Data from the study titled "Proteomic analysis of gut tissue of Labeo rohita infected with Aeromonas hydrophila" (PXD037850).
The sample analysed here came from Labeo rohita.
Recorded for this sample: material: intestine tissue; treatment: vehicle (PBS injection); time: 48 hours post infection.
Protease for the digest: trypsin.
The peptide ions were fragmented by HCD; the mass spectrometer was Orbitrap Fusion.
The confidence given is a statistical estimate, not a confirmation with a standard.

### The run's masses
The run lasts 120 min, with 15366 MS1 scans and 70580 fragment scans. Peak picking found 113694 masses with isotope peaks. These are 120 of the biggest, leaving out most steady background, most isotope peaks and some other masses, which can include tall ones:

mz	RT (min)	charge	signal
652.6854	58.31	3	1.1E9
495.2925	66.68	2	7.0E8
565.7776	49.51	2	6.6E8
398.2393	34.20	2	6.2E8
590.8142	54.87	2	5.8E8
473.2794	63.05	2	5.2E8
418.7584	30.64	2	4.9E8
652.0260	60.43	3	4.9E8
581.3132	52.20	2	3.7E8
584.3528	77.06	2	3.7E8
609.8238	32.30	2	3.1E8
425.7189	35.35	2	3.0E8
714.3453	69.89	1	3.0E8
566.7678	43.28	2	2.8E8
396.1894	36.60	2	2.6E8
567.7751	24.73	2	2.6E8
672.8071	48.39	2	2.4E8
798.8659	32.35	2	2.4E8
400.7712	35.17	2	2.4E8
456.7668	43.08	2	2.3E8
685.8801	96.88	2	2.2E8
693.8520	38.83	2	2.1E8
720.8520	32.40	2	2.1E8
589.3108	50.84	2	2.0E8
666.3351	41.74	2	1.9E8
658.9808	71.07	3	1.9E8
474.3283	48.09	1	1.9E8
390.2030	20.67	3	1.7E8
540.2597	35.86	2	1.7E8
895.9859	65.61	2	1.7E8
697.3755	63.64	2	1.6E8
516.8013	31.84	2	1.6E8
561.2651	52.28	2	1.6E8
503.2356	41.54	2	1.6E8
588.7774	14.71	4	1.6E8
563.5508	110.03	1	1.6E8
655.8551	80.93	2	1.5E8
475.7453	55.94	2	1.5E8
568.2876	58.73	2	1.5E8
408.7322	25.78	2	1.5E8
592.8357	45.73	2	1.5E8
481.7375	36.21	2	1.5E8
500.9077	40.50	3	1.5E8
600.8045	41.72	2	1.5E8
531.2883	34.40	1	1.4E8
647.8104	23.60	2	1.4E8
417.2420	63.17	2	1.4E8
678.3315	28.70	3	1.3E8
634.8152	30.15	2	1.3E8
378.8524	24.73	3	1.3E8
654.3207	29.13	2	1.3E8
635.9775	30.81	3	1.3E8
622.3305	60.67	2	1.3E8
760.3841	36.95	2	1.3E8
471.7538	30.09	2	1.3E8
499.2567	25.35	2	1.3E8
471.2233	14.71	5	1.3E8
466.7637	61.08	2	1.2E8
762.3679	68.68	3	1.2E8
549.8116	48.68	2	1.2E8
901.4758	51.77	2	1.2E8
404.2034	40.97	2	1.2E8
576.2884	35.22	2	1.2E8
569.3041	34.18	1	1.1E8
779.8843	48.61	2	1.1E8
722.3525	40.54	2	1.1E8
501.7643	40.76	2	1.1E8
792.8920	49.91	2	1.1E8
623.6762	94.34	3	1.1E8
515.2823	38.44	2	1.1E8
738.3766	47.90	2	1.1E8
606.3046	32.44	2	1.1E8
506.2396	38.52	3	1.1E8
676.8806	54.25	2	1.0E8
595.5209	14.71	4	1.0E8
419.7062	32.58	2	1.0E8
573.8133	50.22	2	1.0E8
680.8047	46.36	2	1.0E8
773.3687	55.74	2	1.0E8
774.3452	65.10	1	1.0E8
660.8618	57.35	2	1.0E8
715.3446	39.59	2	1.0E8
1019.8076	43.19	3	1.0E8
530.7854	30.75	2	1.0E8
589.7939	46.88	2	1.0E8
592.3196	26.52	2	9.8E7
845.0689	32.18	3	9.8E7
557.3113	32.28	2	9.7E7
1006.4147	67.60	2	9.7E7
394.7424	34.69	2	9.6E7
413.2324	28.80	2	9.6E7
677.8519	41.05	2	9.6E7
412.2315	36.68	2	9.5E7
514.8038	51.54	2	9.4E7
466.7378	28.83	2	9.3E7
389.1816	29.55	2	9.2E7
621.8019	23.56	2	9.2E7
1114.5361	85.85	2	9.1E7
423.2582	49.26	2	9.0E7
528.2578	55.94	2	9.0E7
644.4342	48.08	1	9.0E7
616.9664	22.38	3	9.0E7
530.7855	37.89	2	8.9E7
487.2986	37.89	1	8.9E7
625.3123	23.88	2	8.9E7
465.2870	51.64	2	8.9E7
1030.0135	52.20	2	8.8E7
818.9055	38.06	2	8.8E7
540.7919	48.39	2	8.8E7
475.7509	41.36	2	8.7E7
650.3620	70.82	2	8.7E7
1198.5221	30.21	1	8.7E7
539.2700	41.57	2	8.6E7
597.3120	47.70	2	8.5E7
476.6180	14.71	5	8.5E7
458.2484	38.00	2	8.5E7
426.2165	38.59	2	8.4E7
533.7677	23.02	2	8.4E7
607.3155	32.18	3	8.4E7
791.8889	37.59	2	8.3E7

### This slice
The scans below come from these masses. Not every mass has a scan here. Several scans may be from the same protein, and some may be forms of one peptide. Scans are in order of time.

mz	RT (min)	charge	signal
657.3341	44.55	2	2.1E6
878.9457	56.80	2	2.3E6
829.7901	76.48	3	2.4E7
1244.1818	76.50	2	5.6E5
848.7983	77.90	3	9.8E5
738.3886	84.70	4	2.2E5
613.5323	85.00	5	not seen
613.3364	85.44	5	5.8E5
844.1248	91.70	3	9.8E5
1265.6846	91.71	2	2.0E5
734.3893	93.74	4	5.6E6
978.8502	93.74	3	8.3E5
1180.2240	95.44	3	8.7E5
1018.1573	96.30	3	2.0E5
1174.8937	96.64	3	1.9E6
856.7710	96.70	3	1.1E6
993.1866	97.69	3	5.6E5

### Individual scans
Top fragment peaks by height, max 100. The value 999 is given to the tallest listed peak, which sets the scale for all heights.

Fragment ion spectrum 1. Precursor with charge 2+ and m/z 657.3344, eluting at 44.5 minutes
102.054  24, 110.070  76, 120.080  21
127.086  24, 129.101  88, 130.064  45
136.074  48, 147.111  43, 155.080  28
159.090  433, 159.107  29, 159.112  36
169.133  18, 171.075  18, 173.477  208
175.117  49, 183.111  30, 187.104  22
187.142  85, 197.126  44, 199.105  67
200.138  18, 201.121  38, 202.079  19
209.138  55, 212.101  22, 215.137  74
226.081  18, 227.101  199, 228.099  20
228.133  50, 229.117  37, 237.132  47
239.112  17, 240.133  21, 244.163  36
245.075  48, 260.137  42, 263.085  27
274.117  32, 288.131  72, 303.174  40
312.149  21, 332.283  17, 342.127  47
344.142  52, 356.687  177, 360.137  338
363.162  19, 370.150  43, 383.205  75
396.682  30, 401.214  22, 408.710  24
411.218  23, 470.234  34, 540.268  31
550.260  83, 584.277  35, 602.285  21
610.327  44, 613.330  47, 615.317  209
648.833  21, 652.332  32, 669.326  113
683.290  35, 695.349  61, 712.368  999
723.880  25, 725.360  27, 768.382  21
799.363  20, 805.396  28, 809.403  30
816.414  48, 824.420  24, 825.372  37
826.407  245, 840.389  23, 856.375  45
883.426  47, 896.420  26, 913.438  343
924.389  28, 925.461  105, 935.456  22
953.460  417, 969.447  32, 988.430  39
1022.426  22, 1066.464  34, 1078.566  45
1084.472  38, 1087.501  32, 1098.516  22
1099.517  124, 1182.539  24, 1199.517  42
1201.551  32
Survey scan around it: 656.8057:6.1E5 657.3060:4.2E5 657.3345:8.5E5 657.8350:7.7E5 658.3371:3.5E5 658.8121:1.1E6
Assigned peaks: y1 +R = 175.117, y3 +GA = 303.174, y6 +PSQ = 615.317, y7 +P = 712.368, y7^2 = 356.687, y8 +N = 826.407, y9 +S = 913.438, y10 +W = 1099.517, y10^2 = 550.260, b2 +IT = 215.137, b3 +W = 401.214, b5 +SN = 602.285, b8 +PPS = 883.426, y7-NH3 = 695.349, y9-NH3 = 896.420, y11-H2O = 1182.539, b2-H2O = 197.126, b3-H2O = 383.205, b4-H2O = 470.234, b5-H2O = 584.277, a2 = 187.142, int(SN) = 202.079, int(NP) = 212.101, int(TW-CO) = 260.137, int(WS) = 274.117, int(TW) = 288.131, imm(W) = 159.090
Matches: {"ITWSNPPSQGAR": "99%"}
Protein: Aspartate aminotransferase (ROHU_030563, A0A498LHI8)

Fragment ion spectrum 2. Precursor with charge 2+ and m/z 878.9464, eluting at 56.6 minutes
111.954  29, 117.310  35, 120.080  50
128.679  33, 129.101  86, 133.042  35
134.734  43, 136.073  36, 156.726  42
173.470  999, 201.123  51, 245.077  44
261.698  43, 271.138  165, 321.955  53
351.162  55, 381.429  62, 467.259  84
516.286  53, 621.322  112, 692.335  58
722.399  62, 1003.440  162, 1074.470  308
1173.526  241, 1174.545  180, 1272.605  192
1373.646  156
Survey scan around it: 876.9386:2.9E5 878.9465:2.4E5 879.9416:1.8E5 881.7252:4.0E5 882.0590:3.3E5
Assigned peaks: y4 = 516.286, y8 = 1003.440, y9 +A = 1074.470, y10 +V = 1173.526, y11 +V = 1272.605, y12 +T = 1373.646, b3 +VGN = 271.138, b5-H2O = 467.259, a2 = 129.101
Matches: {"VGNLTVVAEDQDNLNR": "90%"}
Protein: Aspartate aminotransferase (ROHU_030563, A0A498LHI8)

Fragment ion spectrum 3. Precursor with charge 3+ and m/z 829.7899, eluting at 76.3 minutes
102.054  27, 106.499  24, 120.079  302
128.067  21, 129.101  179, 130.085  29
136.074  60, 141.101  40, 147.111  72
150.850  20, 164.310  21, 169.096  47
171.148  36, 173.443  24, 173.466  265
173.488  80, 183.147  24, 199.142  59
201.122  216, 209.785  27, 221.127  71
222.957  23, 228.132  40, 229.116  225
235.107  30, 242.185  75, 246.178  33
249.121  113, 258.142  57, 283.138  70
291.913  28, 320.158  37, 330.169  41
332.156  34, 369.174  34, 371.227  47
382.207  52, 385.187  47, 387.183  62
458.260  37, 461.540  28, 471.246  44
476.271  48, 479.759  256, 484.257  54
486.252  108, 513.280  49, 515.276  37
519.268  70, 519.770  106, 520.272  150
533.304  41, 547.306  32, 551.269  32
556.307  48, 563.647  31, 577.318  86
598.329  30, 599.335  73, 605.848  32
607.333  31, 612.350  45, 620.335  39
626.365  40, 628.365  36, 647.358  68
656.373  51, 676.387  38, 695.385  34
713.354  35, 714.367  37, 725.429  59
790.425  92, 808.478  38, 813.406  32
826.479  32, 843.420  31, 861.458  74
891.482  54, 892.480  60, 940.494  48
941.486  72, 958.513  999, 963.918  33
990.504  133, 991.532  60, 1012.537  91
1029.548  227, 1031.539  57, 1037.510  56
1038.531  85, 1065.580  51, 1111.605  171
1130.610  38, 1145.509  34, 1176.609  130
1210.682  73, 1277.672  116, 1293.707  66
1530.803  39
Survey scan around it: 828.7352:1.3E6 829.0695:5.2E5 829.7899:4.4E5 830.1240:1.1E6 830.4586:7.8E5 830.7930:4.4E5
Assigned peaks: y1 +K = 147.111, y2 +V = 246.178, y4 +TE = 476.271, y5 +T = 577.318, y6 +V = 676.387, y7 +N = 790.425, y8 +A = 861.458, y9 +P = 958.513, y9^2 = 479.759, y10 +A = 1029.548, y10^2 = 515.276, y11 +F = 1176.609, y12 +T = 1277.672, b2 +VE = 229.116, b3 +T = 330.169, b4 +G = 387.183, b5 +V = 486.252, b6 +L = 599.335, b10 = 1012.537, b11 +V = 1111.605, b11^2 = 556.307, b12 +V = 1210.682, b12^2 = 605.848, b13^2 +T = 656.373, y1-H2O = 129.101, y1-NH3 = 130.085, y4-H2O = 458.260, y9-H2O = 940.494, y9-NH3 = 941.486, y9-NH3^2 = 471.246, b4-H2O = 369.174, b11-H2O^2 = 547.306, b13-H2O = 1293.707, b13-H2O^2 = 647.358, a2 = 201.122, int(AP-CO) = 141.101, int(AP) = 169.096, int(VV-CO) = 171.148, int(VV) = 199.142, int(TF-CO) = 221.127, int(LK) = 242.185, int(TF) = 249.121, int(TGV) = 258.142, int(PAN) = 283.138, int(TFA) = 320.158, int(TGVL) = 371.227, int(PANV) = 382.207, int(PGMV) = 385.187, int(PGMVV) = 484.257, imm(E) = 102.054, imm(F) = 120.079
Matches: {"VETGVLKPGMVVTFAPANVTTEVK": "99%"}
Protein: Elongation factor 1-alpha (ROHU_020751, A0A498N372)

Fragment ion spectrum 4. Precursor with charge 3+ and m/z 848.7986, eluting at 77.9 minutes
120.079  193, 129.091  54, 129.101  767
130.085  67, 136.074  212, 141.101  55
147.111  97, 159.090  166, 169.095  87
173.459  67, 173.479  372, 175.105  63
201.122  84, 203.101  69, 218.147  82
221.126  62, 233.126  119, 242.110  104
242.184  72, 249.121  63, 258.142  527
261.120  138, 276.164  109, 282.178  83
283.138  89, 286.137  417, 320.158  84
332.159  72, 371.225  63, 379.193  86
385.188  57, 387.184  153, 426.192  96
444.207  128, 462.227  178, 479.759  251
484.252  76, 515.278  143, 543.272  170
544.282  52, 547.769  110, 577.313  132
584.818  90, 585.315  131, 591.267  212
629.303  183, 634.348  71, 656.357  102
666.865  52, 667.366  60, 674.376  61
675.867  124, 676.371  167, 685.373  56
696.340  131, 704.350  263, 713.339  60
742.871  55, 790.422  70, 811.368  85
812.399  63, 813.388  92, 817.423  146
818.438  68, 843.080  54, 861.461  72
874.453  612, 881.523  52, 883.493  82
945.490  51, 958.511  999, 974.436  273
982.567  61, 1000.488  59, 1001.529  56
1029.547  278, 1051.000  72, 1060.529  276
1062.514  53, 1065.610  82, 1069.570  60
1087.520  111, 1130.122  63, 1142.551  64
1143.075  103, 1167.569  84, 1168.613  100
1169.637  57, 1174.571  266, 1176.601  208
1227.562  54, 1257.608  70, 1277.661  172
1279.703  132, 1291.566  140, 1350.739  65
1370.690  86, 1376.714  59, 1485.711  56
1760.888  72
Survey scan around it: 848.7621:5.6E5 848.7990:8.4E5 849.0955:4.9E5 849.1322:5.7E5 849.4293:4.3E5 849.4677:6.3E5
Compared with scan 3, this peptide measures about 57.03 Da heavier. Shared peaks include scan 3's y5, y7, y8, y9, y9^2, y10, y10^2 and y12. Moved by the same mass: scan 3's b2 to 286.137, b4 to 444.207, b5 to 543.272, b6 to 656.357, b10 to 1069.570.
Assigned peaks: y1 +K = 147.111, y5 = 577.313, y7 +NV = 790.422, y8 +A = 861.461, y9 +P = 958.511, y9^2 = 479.759, y10 +A = 1029.547, y10^2 = 515.278, y12 +TF = 1277.661, y22^2 = 1130.122, b2 +[Carbamidomethyl]-VE = 286.137, b3 +T = 387.184, b4 +G = 444.207, b5 +V = 543.272, b6 +L = 656.357, b10 = 1069.570, b11^2 +V = 584.818, b12^2 +V = 634.348, y1-NH3 = 130.085, b4-H2O = 426.192, b13-H2O = 1350.739, b13-H2O^2 = 675.867, a1 = 129.101, a2 = 258.142, int(AP-CO) = 141.101, int(AP) = 169.095, int(TT-CO) = 175.105, int(VT) = 201.122, int(TT) = 203.101, int(TF-CO) = 221.126, int(LK) = 242.184, int(TF) = 249.121, int(PAN) = 283.138, int(TFA) = 320.158, int(TGVL) = 371.225, int(PGMV) = 385.188, int(PGMVV) = 484.252, imm(F) = 120.079, b11^2 M+1 = 585.315, b13-H2O^2 M+1 = 676.371
Matches: {"[Carbamidomethyl]-VETGVLKPGMVVTFAPANVTTEVK": "65%", "VE[Carbamidomethyl]TGVLKPGMVVTFAPANVTTEVK": "5%", "anything else": "30%"}
Protein: Elongation factor 1-alpha (ROHU_020751, A0A498N372), if the peptide is right

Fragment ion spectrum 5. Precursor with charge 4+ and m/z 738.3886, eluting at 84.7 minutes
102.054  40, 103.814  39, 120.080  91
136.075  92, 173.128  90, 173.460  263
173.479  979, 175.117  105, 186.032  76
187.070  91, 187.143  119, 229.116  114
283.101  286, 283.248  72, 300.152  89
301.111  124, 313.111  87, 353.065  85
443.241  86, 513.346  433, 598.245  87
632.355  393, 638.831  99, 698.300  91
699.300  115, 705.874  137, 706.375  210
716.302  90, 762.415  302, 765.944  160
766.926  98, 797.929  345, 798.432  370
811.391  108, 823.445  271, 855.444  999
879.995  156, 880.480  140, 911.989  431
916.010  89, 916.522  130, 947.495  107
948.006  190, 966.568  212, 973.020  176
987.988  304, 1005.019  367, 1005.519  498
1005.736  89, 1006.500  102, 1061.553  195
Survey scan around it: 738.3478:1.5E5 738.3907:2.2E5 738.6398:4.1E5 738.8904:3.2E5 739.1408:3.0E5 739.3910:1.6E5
Assigned peaks: y1 +R = 175.117, y4 +KPL = 513.346, y11^2 = 632.355, y12^2 +M[Oxidation] = 705.874, y13^2 +I = 762.415, y14^2 +A = 797.929, y15^2 +D = 855.444, y16^2 +L = 911.989, y17^2 +A = 947.495, y18^2 +D = 1005.019, y19^2 +L = 1061.553, b2 +EG = 187.070, b3 +N = 301.111, y15-CH4SO^2 = 823.445, y18-CH4SO^2 = 973.020, b3-H2O = 283.101, b7-NH3 = 598.245, b8-H2O = 698.300, b9-H2O = 811.391, a1 = 102.054, int(LD) = 229.116, int(LDA) = 300.152, y12^2 M+1 = 706.375, y14^2 M+1 = 798.432, y18^2 M+1 = 1005.519
Matches: {"EGNASGVTLLDALDAIM[Oxidation]PPSRPTDKPLR": "90%"}
Protein: Elongation factor 1-alpha (ROHU_020751, A0A498N372)

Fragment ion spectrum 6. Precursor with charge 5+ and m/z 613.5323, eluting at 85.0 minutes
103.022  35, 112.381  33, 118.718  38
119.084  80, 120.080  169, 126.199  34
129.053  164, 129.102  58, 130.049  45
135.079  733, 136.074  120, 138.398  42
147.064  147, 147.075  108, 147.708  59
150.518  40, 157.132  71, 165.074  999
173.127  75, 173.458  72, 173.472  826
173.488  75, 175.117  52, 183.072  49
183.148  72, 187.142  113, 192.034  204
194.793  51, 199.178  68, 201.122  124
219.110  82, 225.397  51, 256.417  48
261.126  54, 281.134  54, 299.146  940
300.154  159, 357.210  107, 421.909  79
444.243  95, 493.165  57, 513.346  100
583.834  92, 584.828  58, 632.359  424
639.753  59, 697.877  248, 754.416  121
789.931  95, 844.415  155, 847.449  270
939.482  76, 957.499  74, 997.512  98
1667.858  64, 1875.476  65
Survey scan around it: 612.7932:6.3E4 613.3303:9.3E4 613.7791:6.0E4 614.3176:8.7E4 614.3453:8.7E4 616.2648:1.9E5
Assigned peaks: y1 +R = 175.117, y4 +KPL = 513.346, y9^3 = 357.210, y10^2 +P = 583.834, y11^2 +P = 632.359, y11^3 = 421.909, y12^2 +M = 697.877, y13^2 +I = 754.416, y14^2 +A = 789.931, y15^2 +D = 847.449, b9 = 844.415, b10 +L = 957.499, b20^2 = 997.512, b10-H2O = 939.482, int(LDA) = 300.154
Matches: {"KEGNASGVTLLDALDAIMPPSRPTDKPLR with an M+1 precursor": "90%"}
Protein: Elongation factor 1-alpha (ROHU_020751, A0A498N372)

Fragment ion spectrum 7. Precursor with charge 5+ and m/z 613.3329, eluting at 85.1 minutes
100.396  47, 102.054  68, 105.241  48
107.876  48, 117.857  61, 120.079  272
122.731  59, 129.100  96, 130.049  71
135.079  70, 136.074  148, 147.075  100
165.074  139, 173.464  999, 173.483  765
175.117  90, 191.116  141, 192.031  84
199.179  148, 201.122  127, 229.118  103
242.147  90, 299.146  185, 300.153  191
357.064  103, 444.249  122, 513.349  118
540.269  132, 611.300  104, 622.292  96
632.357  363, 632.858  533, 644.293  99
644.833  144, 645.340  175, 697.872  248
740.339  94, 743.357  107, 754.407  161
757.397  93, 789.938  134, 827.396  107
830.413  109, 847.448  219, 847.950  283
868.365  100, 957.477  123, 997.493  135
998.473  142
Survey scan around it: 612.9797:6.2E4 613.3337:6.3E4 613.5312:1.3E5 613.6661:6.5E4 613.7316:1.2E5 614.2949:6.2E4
Compared with scan 5, this peptide measures about 112.10 Da heavier. Shared peaks include that scan's y1, y4 and y11^2.
Assigned peaks: y1 +R = 175.117, y4 +KPL = 513.349, y11^2 = 632.357, y12^2 +M = 697.872, y13^2 +I = 754.407, y14^2 +A = 789.938, y15^2 +D = 847.448, b7 = 644.293, b8 +V = 743.357, b10 +TL = 957.477, b20^2 = 997.493, b9-NH3 = 827.396, imm(E) = 102.054, y11^2 M+1 = 632.858, y15^2 M+1 = 847.950
Matches: {"KEGNASGVTLLDALDAIMPPSRPTDKPLR": "90%"}
Protein: Elongation factor 1-alpha (ROHU_020751, A0A498N372)

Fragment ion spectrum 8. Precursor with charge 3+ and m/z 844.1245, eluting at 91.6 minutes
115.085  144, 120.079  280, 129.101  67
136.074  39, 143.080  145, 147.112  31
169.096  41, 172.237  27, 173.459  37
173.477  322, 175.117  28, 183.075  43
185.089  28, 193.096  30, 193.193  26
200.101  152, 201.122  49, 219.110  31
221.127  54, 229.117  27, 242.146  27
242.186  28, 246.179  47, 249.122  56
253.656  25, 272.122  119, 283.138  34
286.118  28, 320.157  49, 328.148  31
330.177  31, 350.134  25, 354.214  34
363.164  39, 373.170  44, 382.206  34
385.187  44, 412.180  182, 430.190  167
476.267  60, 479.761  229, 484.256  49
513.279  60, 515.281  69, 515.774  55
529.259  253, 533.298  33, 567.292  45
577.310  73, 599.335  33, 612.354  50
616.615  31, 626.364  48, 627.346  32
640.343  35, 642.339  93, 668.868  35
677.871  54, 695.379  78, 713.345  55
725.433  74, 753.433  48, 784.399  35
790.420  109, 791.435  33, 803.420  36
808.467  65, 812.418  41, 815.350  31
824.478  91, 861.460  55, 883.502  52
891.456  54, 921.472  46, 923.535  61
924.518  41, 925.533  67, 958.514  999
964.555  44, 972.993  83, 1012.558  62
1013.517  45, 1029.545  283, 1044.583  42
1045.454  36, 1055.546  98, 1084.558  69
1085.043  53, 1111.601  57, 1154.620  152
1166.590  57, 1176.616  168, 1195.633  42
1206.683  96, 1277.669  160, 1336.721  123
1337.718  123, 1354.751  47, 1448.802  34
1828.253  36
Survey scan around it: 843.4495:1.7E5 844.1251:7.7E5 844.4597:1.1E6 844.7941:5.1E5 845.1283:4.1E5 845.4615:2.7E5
Against scan 3, this peptide measures about 43.00 Da heavier. Recurring here: scan 3's y7, y8, y9, y9^2, y10, y10^2, y11 and y12. Shifted by that mass: scan 3's b2 to 272.122, b3 to 373.170, b4 to 430.190, b5 to 529.259, b6 to 642.339.
Assigned peaks: y1 +K = 147.112, y2 +V = 246.179, y4 +TE = 476.267, y5 +T = 577.310, y7 +NV = 790.420, y8 +A = 861.460, y9 +P = 958.514, y9^2 = 479.761, y10 +A = 1029.545, y10^2 = 515.281, y11 +F = 1176.616, y12 +T = 1277.669, b1 +[Carbamyl]-V = 143.080, b2 +E = 272.122, b3 +T = 373.170, b4 +G = 430.190, b5 +V = 529.259, b6 +L = 642.339, b9 +KPG = 924.518, b10 +M = 1055.546, b11 +V = 1154.620, b12^2 +V = 627.346, b13 +T = 1354.751, b13^2 = 677.871, y1-H2O = 129.101, y6-NH3^2 = 330.177, b4-H2O = 412.180, b13-H2O = 1336.721, b13-NH3 = 1337.718, b13-H2O^2 = 668.868, a1 = 115.085, int(AP) = 169.096, int(VT) = 201.122, int(FA) = 219.110, int(TF-CO) = 221.127, int(EV) = 229.117, int(LK) = 242.186, int(TF) = 249.122, int(PAN) = 283.138, int(PGM) = 286.118, int(TFA) = 320.157, int(PANV) = 382.206, int(PGMV) = 385.187, int(PGMVV) = 484.256, imm(F) = 120.079
Matches: {"[Carbamyl]-VETGVLKPGMVVTFAPANVTTEVK": "90%"}
Protein: Elongation factor 1-alpha (ROHU_020751, A0A498N372)

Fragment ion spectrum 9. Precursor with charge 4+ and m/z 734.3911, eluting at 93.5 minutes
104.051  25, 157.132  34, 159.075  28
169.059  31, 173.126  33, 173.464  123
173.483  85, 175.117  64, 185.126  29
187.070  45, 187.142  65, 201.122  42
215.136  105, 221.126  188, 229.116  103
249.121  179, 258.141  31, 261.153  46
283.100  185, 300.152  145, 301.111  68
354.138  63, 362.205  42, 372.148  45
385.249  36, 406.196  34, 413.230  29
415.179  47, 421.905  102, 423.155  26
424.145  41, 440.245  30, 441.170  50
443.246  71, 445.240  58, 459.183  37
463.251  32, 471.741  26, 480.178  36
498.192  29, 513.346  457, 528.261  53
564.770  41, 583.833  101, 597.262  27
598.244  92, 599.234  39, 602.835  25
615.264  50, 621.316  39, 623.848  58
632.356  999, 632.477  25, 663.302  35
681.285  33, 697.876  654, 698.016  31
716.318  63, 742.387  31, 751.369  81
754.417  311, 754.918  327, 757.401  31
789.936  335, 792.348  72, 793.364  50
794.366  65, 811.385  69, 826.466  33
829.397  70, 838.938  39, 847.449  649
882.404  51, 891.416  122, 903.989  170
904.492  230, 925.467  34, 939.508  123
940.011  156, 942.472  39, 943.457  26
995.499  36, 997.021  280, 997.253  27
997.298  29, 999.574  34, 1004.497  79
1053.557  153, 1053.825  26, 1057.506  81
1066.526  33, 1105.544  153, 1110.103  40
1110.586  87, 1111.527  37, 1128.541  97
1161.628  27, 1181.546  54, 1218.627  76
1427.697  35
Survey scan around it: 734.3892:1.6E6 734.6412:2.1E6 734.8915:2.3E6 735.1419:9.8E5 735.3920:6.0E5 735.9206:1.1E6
Against scan 5, this peptide measures about 15.99 Da lighter. Shared peaks include that scan's b2, b3, y1, y4 and y11^2. Moved by the same mass, divided by the ion's charge: scan 5's y12^2 to 697.876, y13^2 to 754.417, y14^2 to 789.936, y15^2 to 847.449, y16^2 to 903.989.
Assigned peaks: y1 +R = 175.117, y3 +PL = 385.249, y4 +K = 513.346, y7 +PTD = 826.466, y10^2 +PSR = 583.833, y11^2 +P = 632.356, y11^3 = 421.905, y12^2 +M = 697.876, y13^2 +I = 754.417, y14^2 +A = 789.936, y15^2 +D = 847.449, y16^2 +L = 903.989, y17^2 +A = 939.508, y18^2 +D = 997.021, y19^2 +L = 1053.557, y20^2 +L = 1110.103, b2 +EG = 187.070, b3 +N = 301.111, b4 +A = 372.148, b5 +S = 459.183, b7 +GV = 615.264, b8 +T = 716.318, b9 +L = 829.397, b10 +L = 942.472, b11 +D = 1057.506, b12 +A = 1128.541, b15 +LDA = 1427.697, y11-NH3^2 = 623.848, y15-NH3^2 = 838.938, b2-H2O = 169.059, b3-H2O = 283.100, b4-H2O = 354.138, b5-H2O = 441.170, b6-H2O = 498.192, b7-H2O = 597.262, b7-NH3 = 598.244, b9-H2O = 811.385, a2 = 159.075, int(AL-CO) = 157.132, int(VT-CO) = 173.126, int(AL) = 185.126, int(TL-CO) = 187.142, int(VT) = 201.122, int(TL) = 215.136, int(LD) = 229.116, int(GVT) = 258.141, int(LDA) = 300.152, int(DALD) = 415.179, int(TLLD) = 443.246, imm(M) = 104.051, y13^2 M+1 = 754.918, y16^2 M+1 = 904.492, y17^2 M+1 = 940.011
Matches: {"EGNASGVTLLDALDAIMPPSRPTDKPLR": "99%"}
Protein: Elongation factor 1-alpha (ROHU_020751, A0A498N372)

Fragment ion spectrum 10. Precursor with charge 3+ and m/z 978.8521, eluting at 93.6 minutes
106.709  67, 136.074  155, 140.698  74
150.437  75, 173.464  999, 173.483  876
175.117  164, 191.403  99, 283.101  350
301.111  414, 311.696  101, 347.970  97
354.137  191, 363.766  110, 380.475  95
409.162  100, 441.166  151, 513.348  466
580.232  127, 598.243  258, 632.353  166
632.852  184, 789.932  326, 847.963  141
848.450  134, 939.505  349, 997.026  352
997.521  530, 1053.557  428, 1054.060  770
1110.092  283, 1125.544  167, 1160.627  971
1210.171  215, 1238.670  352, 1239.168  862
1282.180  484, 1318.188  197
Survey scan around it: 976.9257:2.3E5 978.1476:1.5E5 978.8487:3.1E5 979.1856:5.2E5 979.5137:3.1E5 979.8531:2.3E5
Same neutral mass as scan 9, at another charge and at about the same time. The peaks in common include that scan's y1, y4, y11^2, y14^2, y17^2, y18^2, y19^2 and y20^2.
Assigned peaks: y1 +R = 175.117, y4 +KPL = 513.348, y11^2 = 632.353, y14^2 +AIM = 789.932, y17^2 +ALD = 939.505, y18^2 +D = 997.026, y19^2 +L = 1053.557, y20^2 +L = 1110.092, y21^2 +T = 1160.627, y22^2 +V = 1210.171, y23^2 +G = 1238.670, y24^2 +S = 1282.180, b3 +EGN = 301.111, b3-H2O = 283.101, b4-H2O = 354.137, b5-H2O = 441.166, b7-NH3 = 598.243, y11^2 M+1 = 632.852, y18^2 M+1 = 997.521, y19^2 M+1 = 1054.060, y23^2 M+1 = 1239.168
Matches: {"EGNASGVTLLDALDAIMPPSRPTDKPLR": "90%"}
Protein: Elongation factor 1-alpha (ROHU_020751, A0A498N372)

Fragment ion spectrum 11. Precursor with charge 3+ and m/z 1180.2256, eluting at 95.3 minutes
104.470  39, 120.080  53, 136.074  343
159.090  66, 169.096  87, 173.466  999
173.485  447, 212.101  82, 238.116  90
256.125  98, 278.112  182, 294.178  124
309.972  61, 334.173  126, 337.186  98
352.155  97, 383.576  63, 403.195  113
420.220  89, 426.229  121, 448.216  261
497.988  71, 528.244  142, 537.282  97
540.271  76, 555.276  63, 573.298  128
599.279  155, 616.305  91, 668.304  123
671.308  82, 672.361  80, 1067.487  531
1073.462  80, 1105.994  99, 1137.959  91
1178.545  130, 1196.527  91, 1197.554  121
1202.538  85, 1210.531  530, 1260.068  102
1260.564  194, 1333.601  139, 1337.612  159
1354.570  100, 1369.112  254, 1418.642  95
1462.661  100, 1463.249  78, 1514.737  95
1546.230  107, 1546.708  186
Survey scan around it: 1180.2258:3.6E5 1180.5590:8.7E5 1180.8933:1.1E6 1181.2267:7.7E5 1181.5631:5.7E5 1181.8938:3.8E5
Assigned peaks: y2 +FK = 294.178, y4 +GW = 537.282, y9 = 1067.487, y10 +E = 1196.527, y21^2 = 1210.531, y22^2 +V = 1260.068, y23^2 +F = 1333.601, y24^2 +A = 1369.112, y25^2 +V = 1418.642, y28^2 +PAS = 1546.230, b3 +IGY = 334.173, b4 +N = 448.216, b6 +PA = 616.305, b5-NH3 = 528.244, b6-NH3 = 599.279, a4 = 420.220, int(PA) = 169.096, int(NP) = 212.101, int(PAS-H2O) = 238.116, int(PAS) = 256.125, int(YN) = 278.112, int(PASVA) = 426.229, int(PASVAF) = 573.298, imm(F) = 120.080, imm(Y) = 136.074, imm(W) = 159.090, y22^2 M+1 = 1260.564
Matches: {"IGYNPASVAFVPISGWHGDNM[Oxidation]LEPSTNMGWFK": "90%"}
Protein: Elongation factor 1-alpha (ROHU_020751, A0A498N372)

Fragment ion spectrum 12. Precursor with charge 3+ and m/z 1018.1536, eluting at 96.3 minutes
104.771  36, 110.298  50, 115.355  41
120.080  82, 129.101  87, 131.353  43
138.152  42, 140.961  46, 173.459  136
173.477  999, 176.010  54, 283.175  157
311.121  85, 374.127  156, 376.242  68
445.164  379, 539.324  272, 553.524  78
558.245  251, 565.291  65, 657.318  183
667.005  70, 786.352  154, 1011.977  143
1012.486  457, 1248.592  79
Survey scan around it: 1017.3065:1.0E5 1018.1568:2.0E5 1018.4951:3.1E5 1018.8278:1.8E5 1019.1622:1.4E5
Assigned peaks: y5 = 539.324, y18^2 = 1011.977, b4 = 374.127, b5 +A = 445.164, b6 +I = 558.245, b7 +V = 657.318, b8 +E = 786.352, p-NH3^3 = 1012.486, int(PGK) = 283.175, imm(F) = 120.080
Matches: {"[Carbamyl]-SGDAAIVEMIPGKPMC[Carbamidomethyl]VESFSTYPPLGR": "40%", "anything else": "60%"}
Protein: Elongation factor 1-alpha (ROHU_020751, A0A498N372), if the peptide is right

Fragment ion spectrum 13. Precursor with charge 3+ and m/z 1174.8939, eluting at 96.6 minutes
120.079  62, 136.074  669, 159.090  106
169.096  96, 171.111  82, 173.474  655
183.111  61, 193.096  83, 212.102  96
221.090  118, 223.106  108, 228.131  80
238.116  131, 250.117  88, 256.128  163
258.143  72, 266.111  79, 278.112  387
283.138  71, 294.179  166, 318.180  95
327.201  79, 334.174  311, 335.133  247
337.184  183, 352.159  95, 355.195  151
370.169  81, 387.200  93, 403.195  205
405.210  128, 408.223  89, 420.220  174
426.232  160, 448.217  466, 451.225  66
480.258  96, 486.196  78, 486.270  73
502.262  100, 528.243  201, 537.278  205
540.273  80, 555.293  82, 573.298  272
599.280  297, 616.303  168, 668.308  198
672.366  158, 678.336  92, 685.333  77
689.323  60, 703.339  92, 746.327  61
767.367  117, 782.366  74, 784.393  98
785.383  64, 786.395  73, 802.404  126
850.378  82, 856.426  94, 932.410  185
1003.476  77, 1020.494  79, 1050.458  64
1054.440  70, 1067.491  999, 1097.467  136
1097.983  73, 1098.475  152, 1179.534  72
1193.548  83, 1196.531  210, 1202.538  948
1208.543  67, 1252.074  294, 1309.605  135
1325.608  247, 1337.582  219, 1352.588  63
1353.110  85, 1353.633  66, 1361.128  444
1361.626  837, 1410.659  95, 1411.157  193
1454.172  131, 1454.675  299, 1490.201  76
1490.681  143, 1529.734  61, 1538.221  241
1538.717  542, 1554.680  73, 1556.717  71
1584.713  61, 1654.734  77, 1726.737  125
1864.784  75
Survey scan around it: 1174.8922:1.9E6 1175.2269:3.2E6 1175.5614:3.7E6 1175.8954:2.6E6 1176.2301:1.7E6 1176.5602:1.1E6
Against scan 11, the neutral mass is about 16.00 Da lighter. The peaks in common include that scan's b3, b4, b6, y2, y4, y9 and y10. Moved by the same mass, divided by the ion's charge: that scan's y21^2 to 1202.538, y22^2 to 1252.074, y23^2 to 1325.608, y24^2 to 1361.128, y25^2 to 1410.659.
Assigned peaks: y2 +FK = 294.179, y3 +W = 480.258, y4 +G = 537.278, y6 +NM = 782.366, y9 +PST = 1067.491, y10 +E = 1196.531, y11 +L = 1309.605, y15 = 1726.737, y16^2 +H = 932.410, y19^2 +SGW = 1097.467, y21^2 +PI = 1202.538, y22^2 +V = 1252.074, y23^2 +F = 1325.608, y24^2 +A = 1361.128, y25^2 +V = 1410.659, y26^2 +S = 1454.172, y28^2 +PA = 1538.221, b2 +IG = 171.111, b3 +Y = 334.174, b4 +N = 448.217, b6 +PA = 616.303, b7 +S = 703.339, b8 +V = 802.404, y9-NH3 = 1050.458, b5-NH3 = 528.243, b6-NH3 = 599.280, b7-H2O = 685.333, b8-H2O = 784.393, b8-NH3 = 785.383, b10-NH3 = 1003.476, a4 = 420.220, int(PA) = 169.096, int(GY-CO) = 193.096, int(NP) = 212.102, int(GY) = 221.090, int(PAS-H2O) = 238.116, int(YN-CO) = 250.117, int(PAS) = 256.128, int(ASV) = 258.143, int(YN) = 278.112, int(NPA) = 283.138, int(VAF) = 318.180, int(GYN) = 335.133, int(PASV) = 355.195, int(NPAS) = 370.169, int(SVAF) = 405.210, int(PASVA) = 426.232, int(PASVAF) = 573.298, int(PISGWH) = 678.336, imm(F) = 120.079, imm(Y) = 136.074, imm(W) = 159.090, y24^2 M+1 = 1361.626, y25^2 M+1 = 1411.157, y26^2 M+1 = 1454.675, y28^2 M+1 = 1538.717
Matches: {"IGYNPASVAFVPISGWHGDNMLEPSTNMGWFK": "99%"}
Protein: Elongation factor 1-alpha (ROHU_020751, A0A498N372)

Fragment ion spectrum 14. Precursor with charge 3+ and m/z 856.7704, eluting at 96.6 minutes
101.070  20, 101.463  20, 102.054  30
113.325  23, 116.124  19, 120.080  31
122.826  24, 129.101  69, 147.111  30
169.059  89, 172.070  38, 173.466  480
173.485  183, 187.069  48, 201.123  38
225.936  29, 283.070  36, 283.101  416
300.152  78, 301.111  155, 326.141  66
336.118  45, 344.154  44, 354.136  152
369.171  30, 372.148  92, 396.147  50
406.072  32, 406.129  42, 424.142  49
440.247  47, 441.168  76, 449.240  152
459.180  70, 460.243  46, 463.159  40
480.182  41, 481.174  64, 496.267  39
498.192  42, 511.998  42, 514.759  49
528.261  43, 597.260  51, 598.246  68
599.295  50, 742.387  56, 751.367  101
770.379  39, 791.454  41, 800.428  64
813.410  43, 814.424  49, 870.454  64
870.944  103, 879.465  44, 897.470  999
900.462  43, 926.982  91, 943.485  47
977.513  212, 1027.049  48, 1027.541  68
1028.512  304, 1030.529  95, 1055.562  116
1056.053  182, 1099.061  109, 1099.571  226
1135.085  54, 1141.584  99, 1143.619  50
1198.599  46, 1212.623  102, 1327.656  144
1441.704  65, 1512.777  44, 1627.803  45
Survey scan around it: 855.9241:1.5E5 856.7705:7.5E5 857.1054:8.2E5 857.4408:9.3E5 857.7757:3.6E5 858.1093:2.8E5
Against scan 10, this peptide measures about 366.25 Da lighter. Recurring here: that scan's b3. Moved by the same mass, divided by the ion's charge: that scan's y11^2 to 449.240 (y8^2 here), y19^2 to 870.454 (y16^2 here), y20^2 to 926.982 (y17^2 here), y21^2 to 977.513 (y18^2 here), y22^2 to 1027.049 (y19^2 here).
Assigned peaks: y1 +K = 147.111, y4 +PTD = 460.243, y7 +PSR = 800.428, y8 +P = 897.470, y8^2 = 449.240, y9 +M = 1028.512, y9^2 = 514.759, y10 +I = 1141.584, y11 +A = 1212.623, y12 +D = 1327.656, y16^2 = 870.454, y17^2 +L = 926.982, y18^2 +T = 977.513, y19^2 +V = 1027.049, y20^2 +G = 1055.562, y21^2 +S = 1099.061, b2 +EG = 187.069, b3 +N = 301.111, b4 +A = 372.148, b5 +S = 459.180, y1-H2O = 129.101, y8-H2O = 879.465, b2-H2O = 169.059, b3-H2O = 283.101, b4-H2O = 354.136, b5-H2O = 441.168, b6-H2O = 498.192, b7-H2O = 597.260, b7-NH3 = 598.246, a1 = 102.054, a4 = 344.154, int(GN) = 172.070, int(VT) = 201.123, int(LDA) = 300.152, y21^2 M+1 = 1099.571
Matches: {"EGNASGVTLLDALDAIMPPSRPTDK": "99%"}
Protein: Elongation factor 1-alpha (ROHU_020751, A0A498N372)

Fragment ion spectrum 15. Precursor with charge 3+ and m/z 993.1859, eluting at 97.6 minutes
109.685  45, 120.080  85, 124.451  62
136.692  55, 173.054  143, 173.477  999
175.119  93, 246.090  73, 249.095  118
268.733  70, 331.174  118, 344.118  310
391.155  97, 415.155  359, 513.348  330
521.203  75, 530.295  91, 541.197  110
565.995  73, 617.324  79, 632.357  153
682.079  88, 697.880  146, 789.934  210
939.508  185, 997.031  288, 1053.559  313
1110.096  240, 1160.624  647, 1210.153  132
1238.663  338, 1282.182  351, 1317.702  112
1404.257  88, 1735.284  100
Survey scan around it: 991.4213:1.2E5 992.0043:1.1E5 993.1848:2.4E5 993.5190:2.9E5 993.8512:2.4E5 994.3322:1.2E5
Compared with scan 9, this peptide measures about 43.00 Da heavier. The peaks in common include that scan's y4, y11^2, y12^2, y14^2, y17^2, y18^2, y19^2 and y20^2. Shifted by that mass: that scan's b3 to 344.118, b4 to 415.155.
Assigned peaks: y1 +R = 175.119, y4 +KPL = 513.348, y11^2 = 632.357, y12^2 +M = 697.880, y14^2 +AI = 789.934, y17^2 +ALD = 939.508, y18^2 +D = 997.031, y19^2 +L = 1053.559, y20^2 +L = 1110.096, y21^2 +T = 1160.624, y22^2 +V = 1210.153, y23^2 +G = 1238.663, y24^2 +S = 1282.182, y25^2 +A = 1317.702, b1 +[Carbamyl]-E = 173.054, b3 +GN = 344.118, b4 +A = 415.155, b6-H2O = 541.197
Matches: {"[Carbamyl]-EGNASGVTLLDALDAIMPPSRPTDKPLR": "90%"}
Protein: Elongation factor 1-alpha (ROHU_020751, A0A498N372)

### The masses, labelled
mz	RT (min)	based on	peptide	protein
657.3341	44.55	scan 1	ITWSNPPSQGAR	Aspartate aminotransferase (A0A498LHI8)
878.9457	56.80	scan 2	VGNLTVVAEDQDNLNR	Aspartate aminotransferase (A0A498LHI8)
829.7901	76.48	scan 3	VETGVLKPGMVVTFAPANVTTEVK	Elongation factor 1-alpha (A0A498N372)
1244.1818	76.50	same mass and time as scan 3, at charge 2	VETGVLKPGMVVTFAPANVTTEVK	Elongation factor 1-alpha (A0A498N372)
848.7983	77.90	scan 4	[Carbamidomethyl]-VETGVLKPGMVVTFAPANVTTEVK (uncertain)	Elongation factor 1-alpha (A0A498N372), if the peptide is right
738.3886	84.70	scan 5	EGNASGVTLLDALDAIM[Oxidation]PPSRPTDKPLR	Elongation factor 1-alpha (A0A498N372)
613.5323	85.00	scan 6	KEGNASGVTLLDALDAIMPPSRPTDKPLR with an M+1 precursor	Elongation factor 1-alpha (A0A498N372)
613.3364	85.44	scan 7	KEGNASGVTLLDALDAIMPPSRPTDKPLR	Elongation factor 1-alpha (A0A498N372)
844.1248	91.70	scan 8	[Carbamyl]-VETGVLKPGMVVTFAPANVTTEVK	Elongation factor 1-alpha (A0A498N372)
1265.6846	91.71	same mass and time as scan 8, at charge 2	[Carbamyl]-VETGVLKPGMVVTFAPANVTTEVK	Elongation factor 1-alpha (A0A498N372)
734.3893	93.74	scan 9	EGNASGVTLLDALDAIMPPSRPTDKPLR	Elongation factor 1-alpha (A0A498N372)
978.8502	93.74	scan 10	EGNASGVTLLDALDAIMPPSRPTDKPLR	Elongation factor 1-alpha (A0A498N372)
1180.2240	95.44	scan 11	IGYNPASVAFVPISGWHGDNM[Oxidation]LEPSTNMGWFK	Elongation factor 1-alpha (A0A498N372)
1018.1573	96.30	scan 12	[Carbamyl]-SGDAAIVEMIPGKPMC[Carbamidomethyl]VESFSTYPPLGR (only a guess)	Elongation factor 1-alpha (A0A498N372), if the peptide is right
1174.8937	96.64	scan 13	IGYNPASVAFVPISGWHGDNMLEPSTNMGWFK	Elongation factor 1-alpha (A0A498N372)
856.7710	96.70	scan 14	EGNASGVTLLDALDAIMPPSRPTDK	Elongation factor 1-alpha (A0A498N372)
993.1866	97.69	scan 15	[Carbamyl]-EGNASGVTLLDALDAIMPPSRPTDKPLR	Elongation factor 1-alpha (A0A498N372)

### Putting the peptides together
- Scans 1 and 2: 2 peptides of Aspartate aminotransferase (ROHU_030563, A0A498LHI8). These scans cover residues 265-280 and 291-302 of its 410 residues.
- Scans 3, 5, 6, 7, 8, 9, 10, 11, 13, 14 and 15: 5 peptides of Elongation factor 1-alpha (ROHU_020751, A0A498N372). These scans cover residues 181-212, 219-247 and 267-290 of its 462 residues. Scans 4 and 12 may belong here too.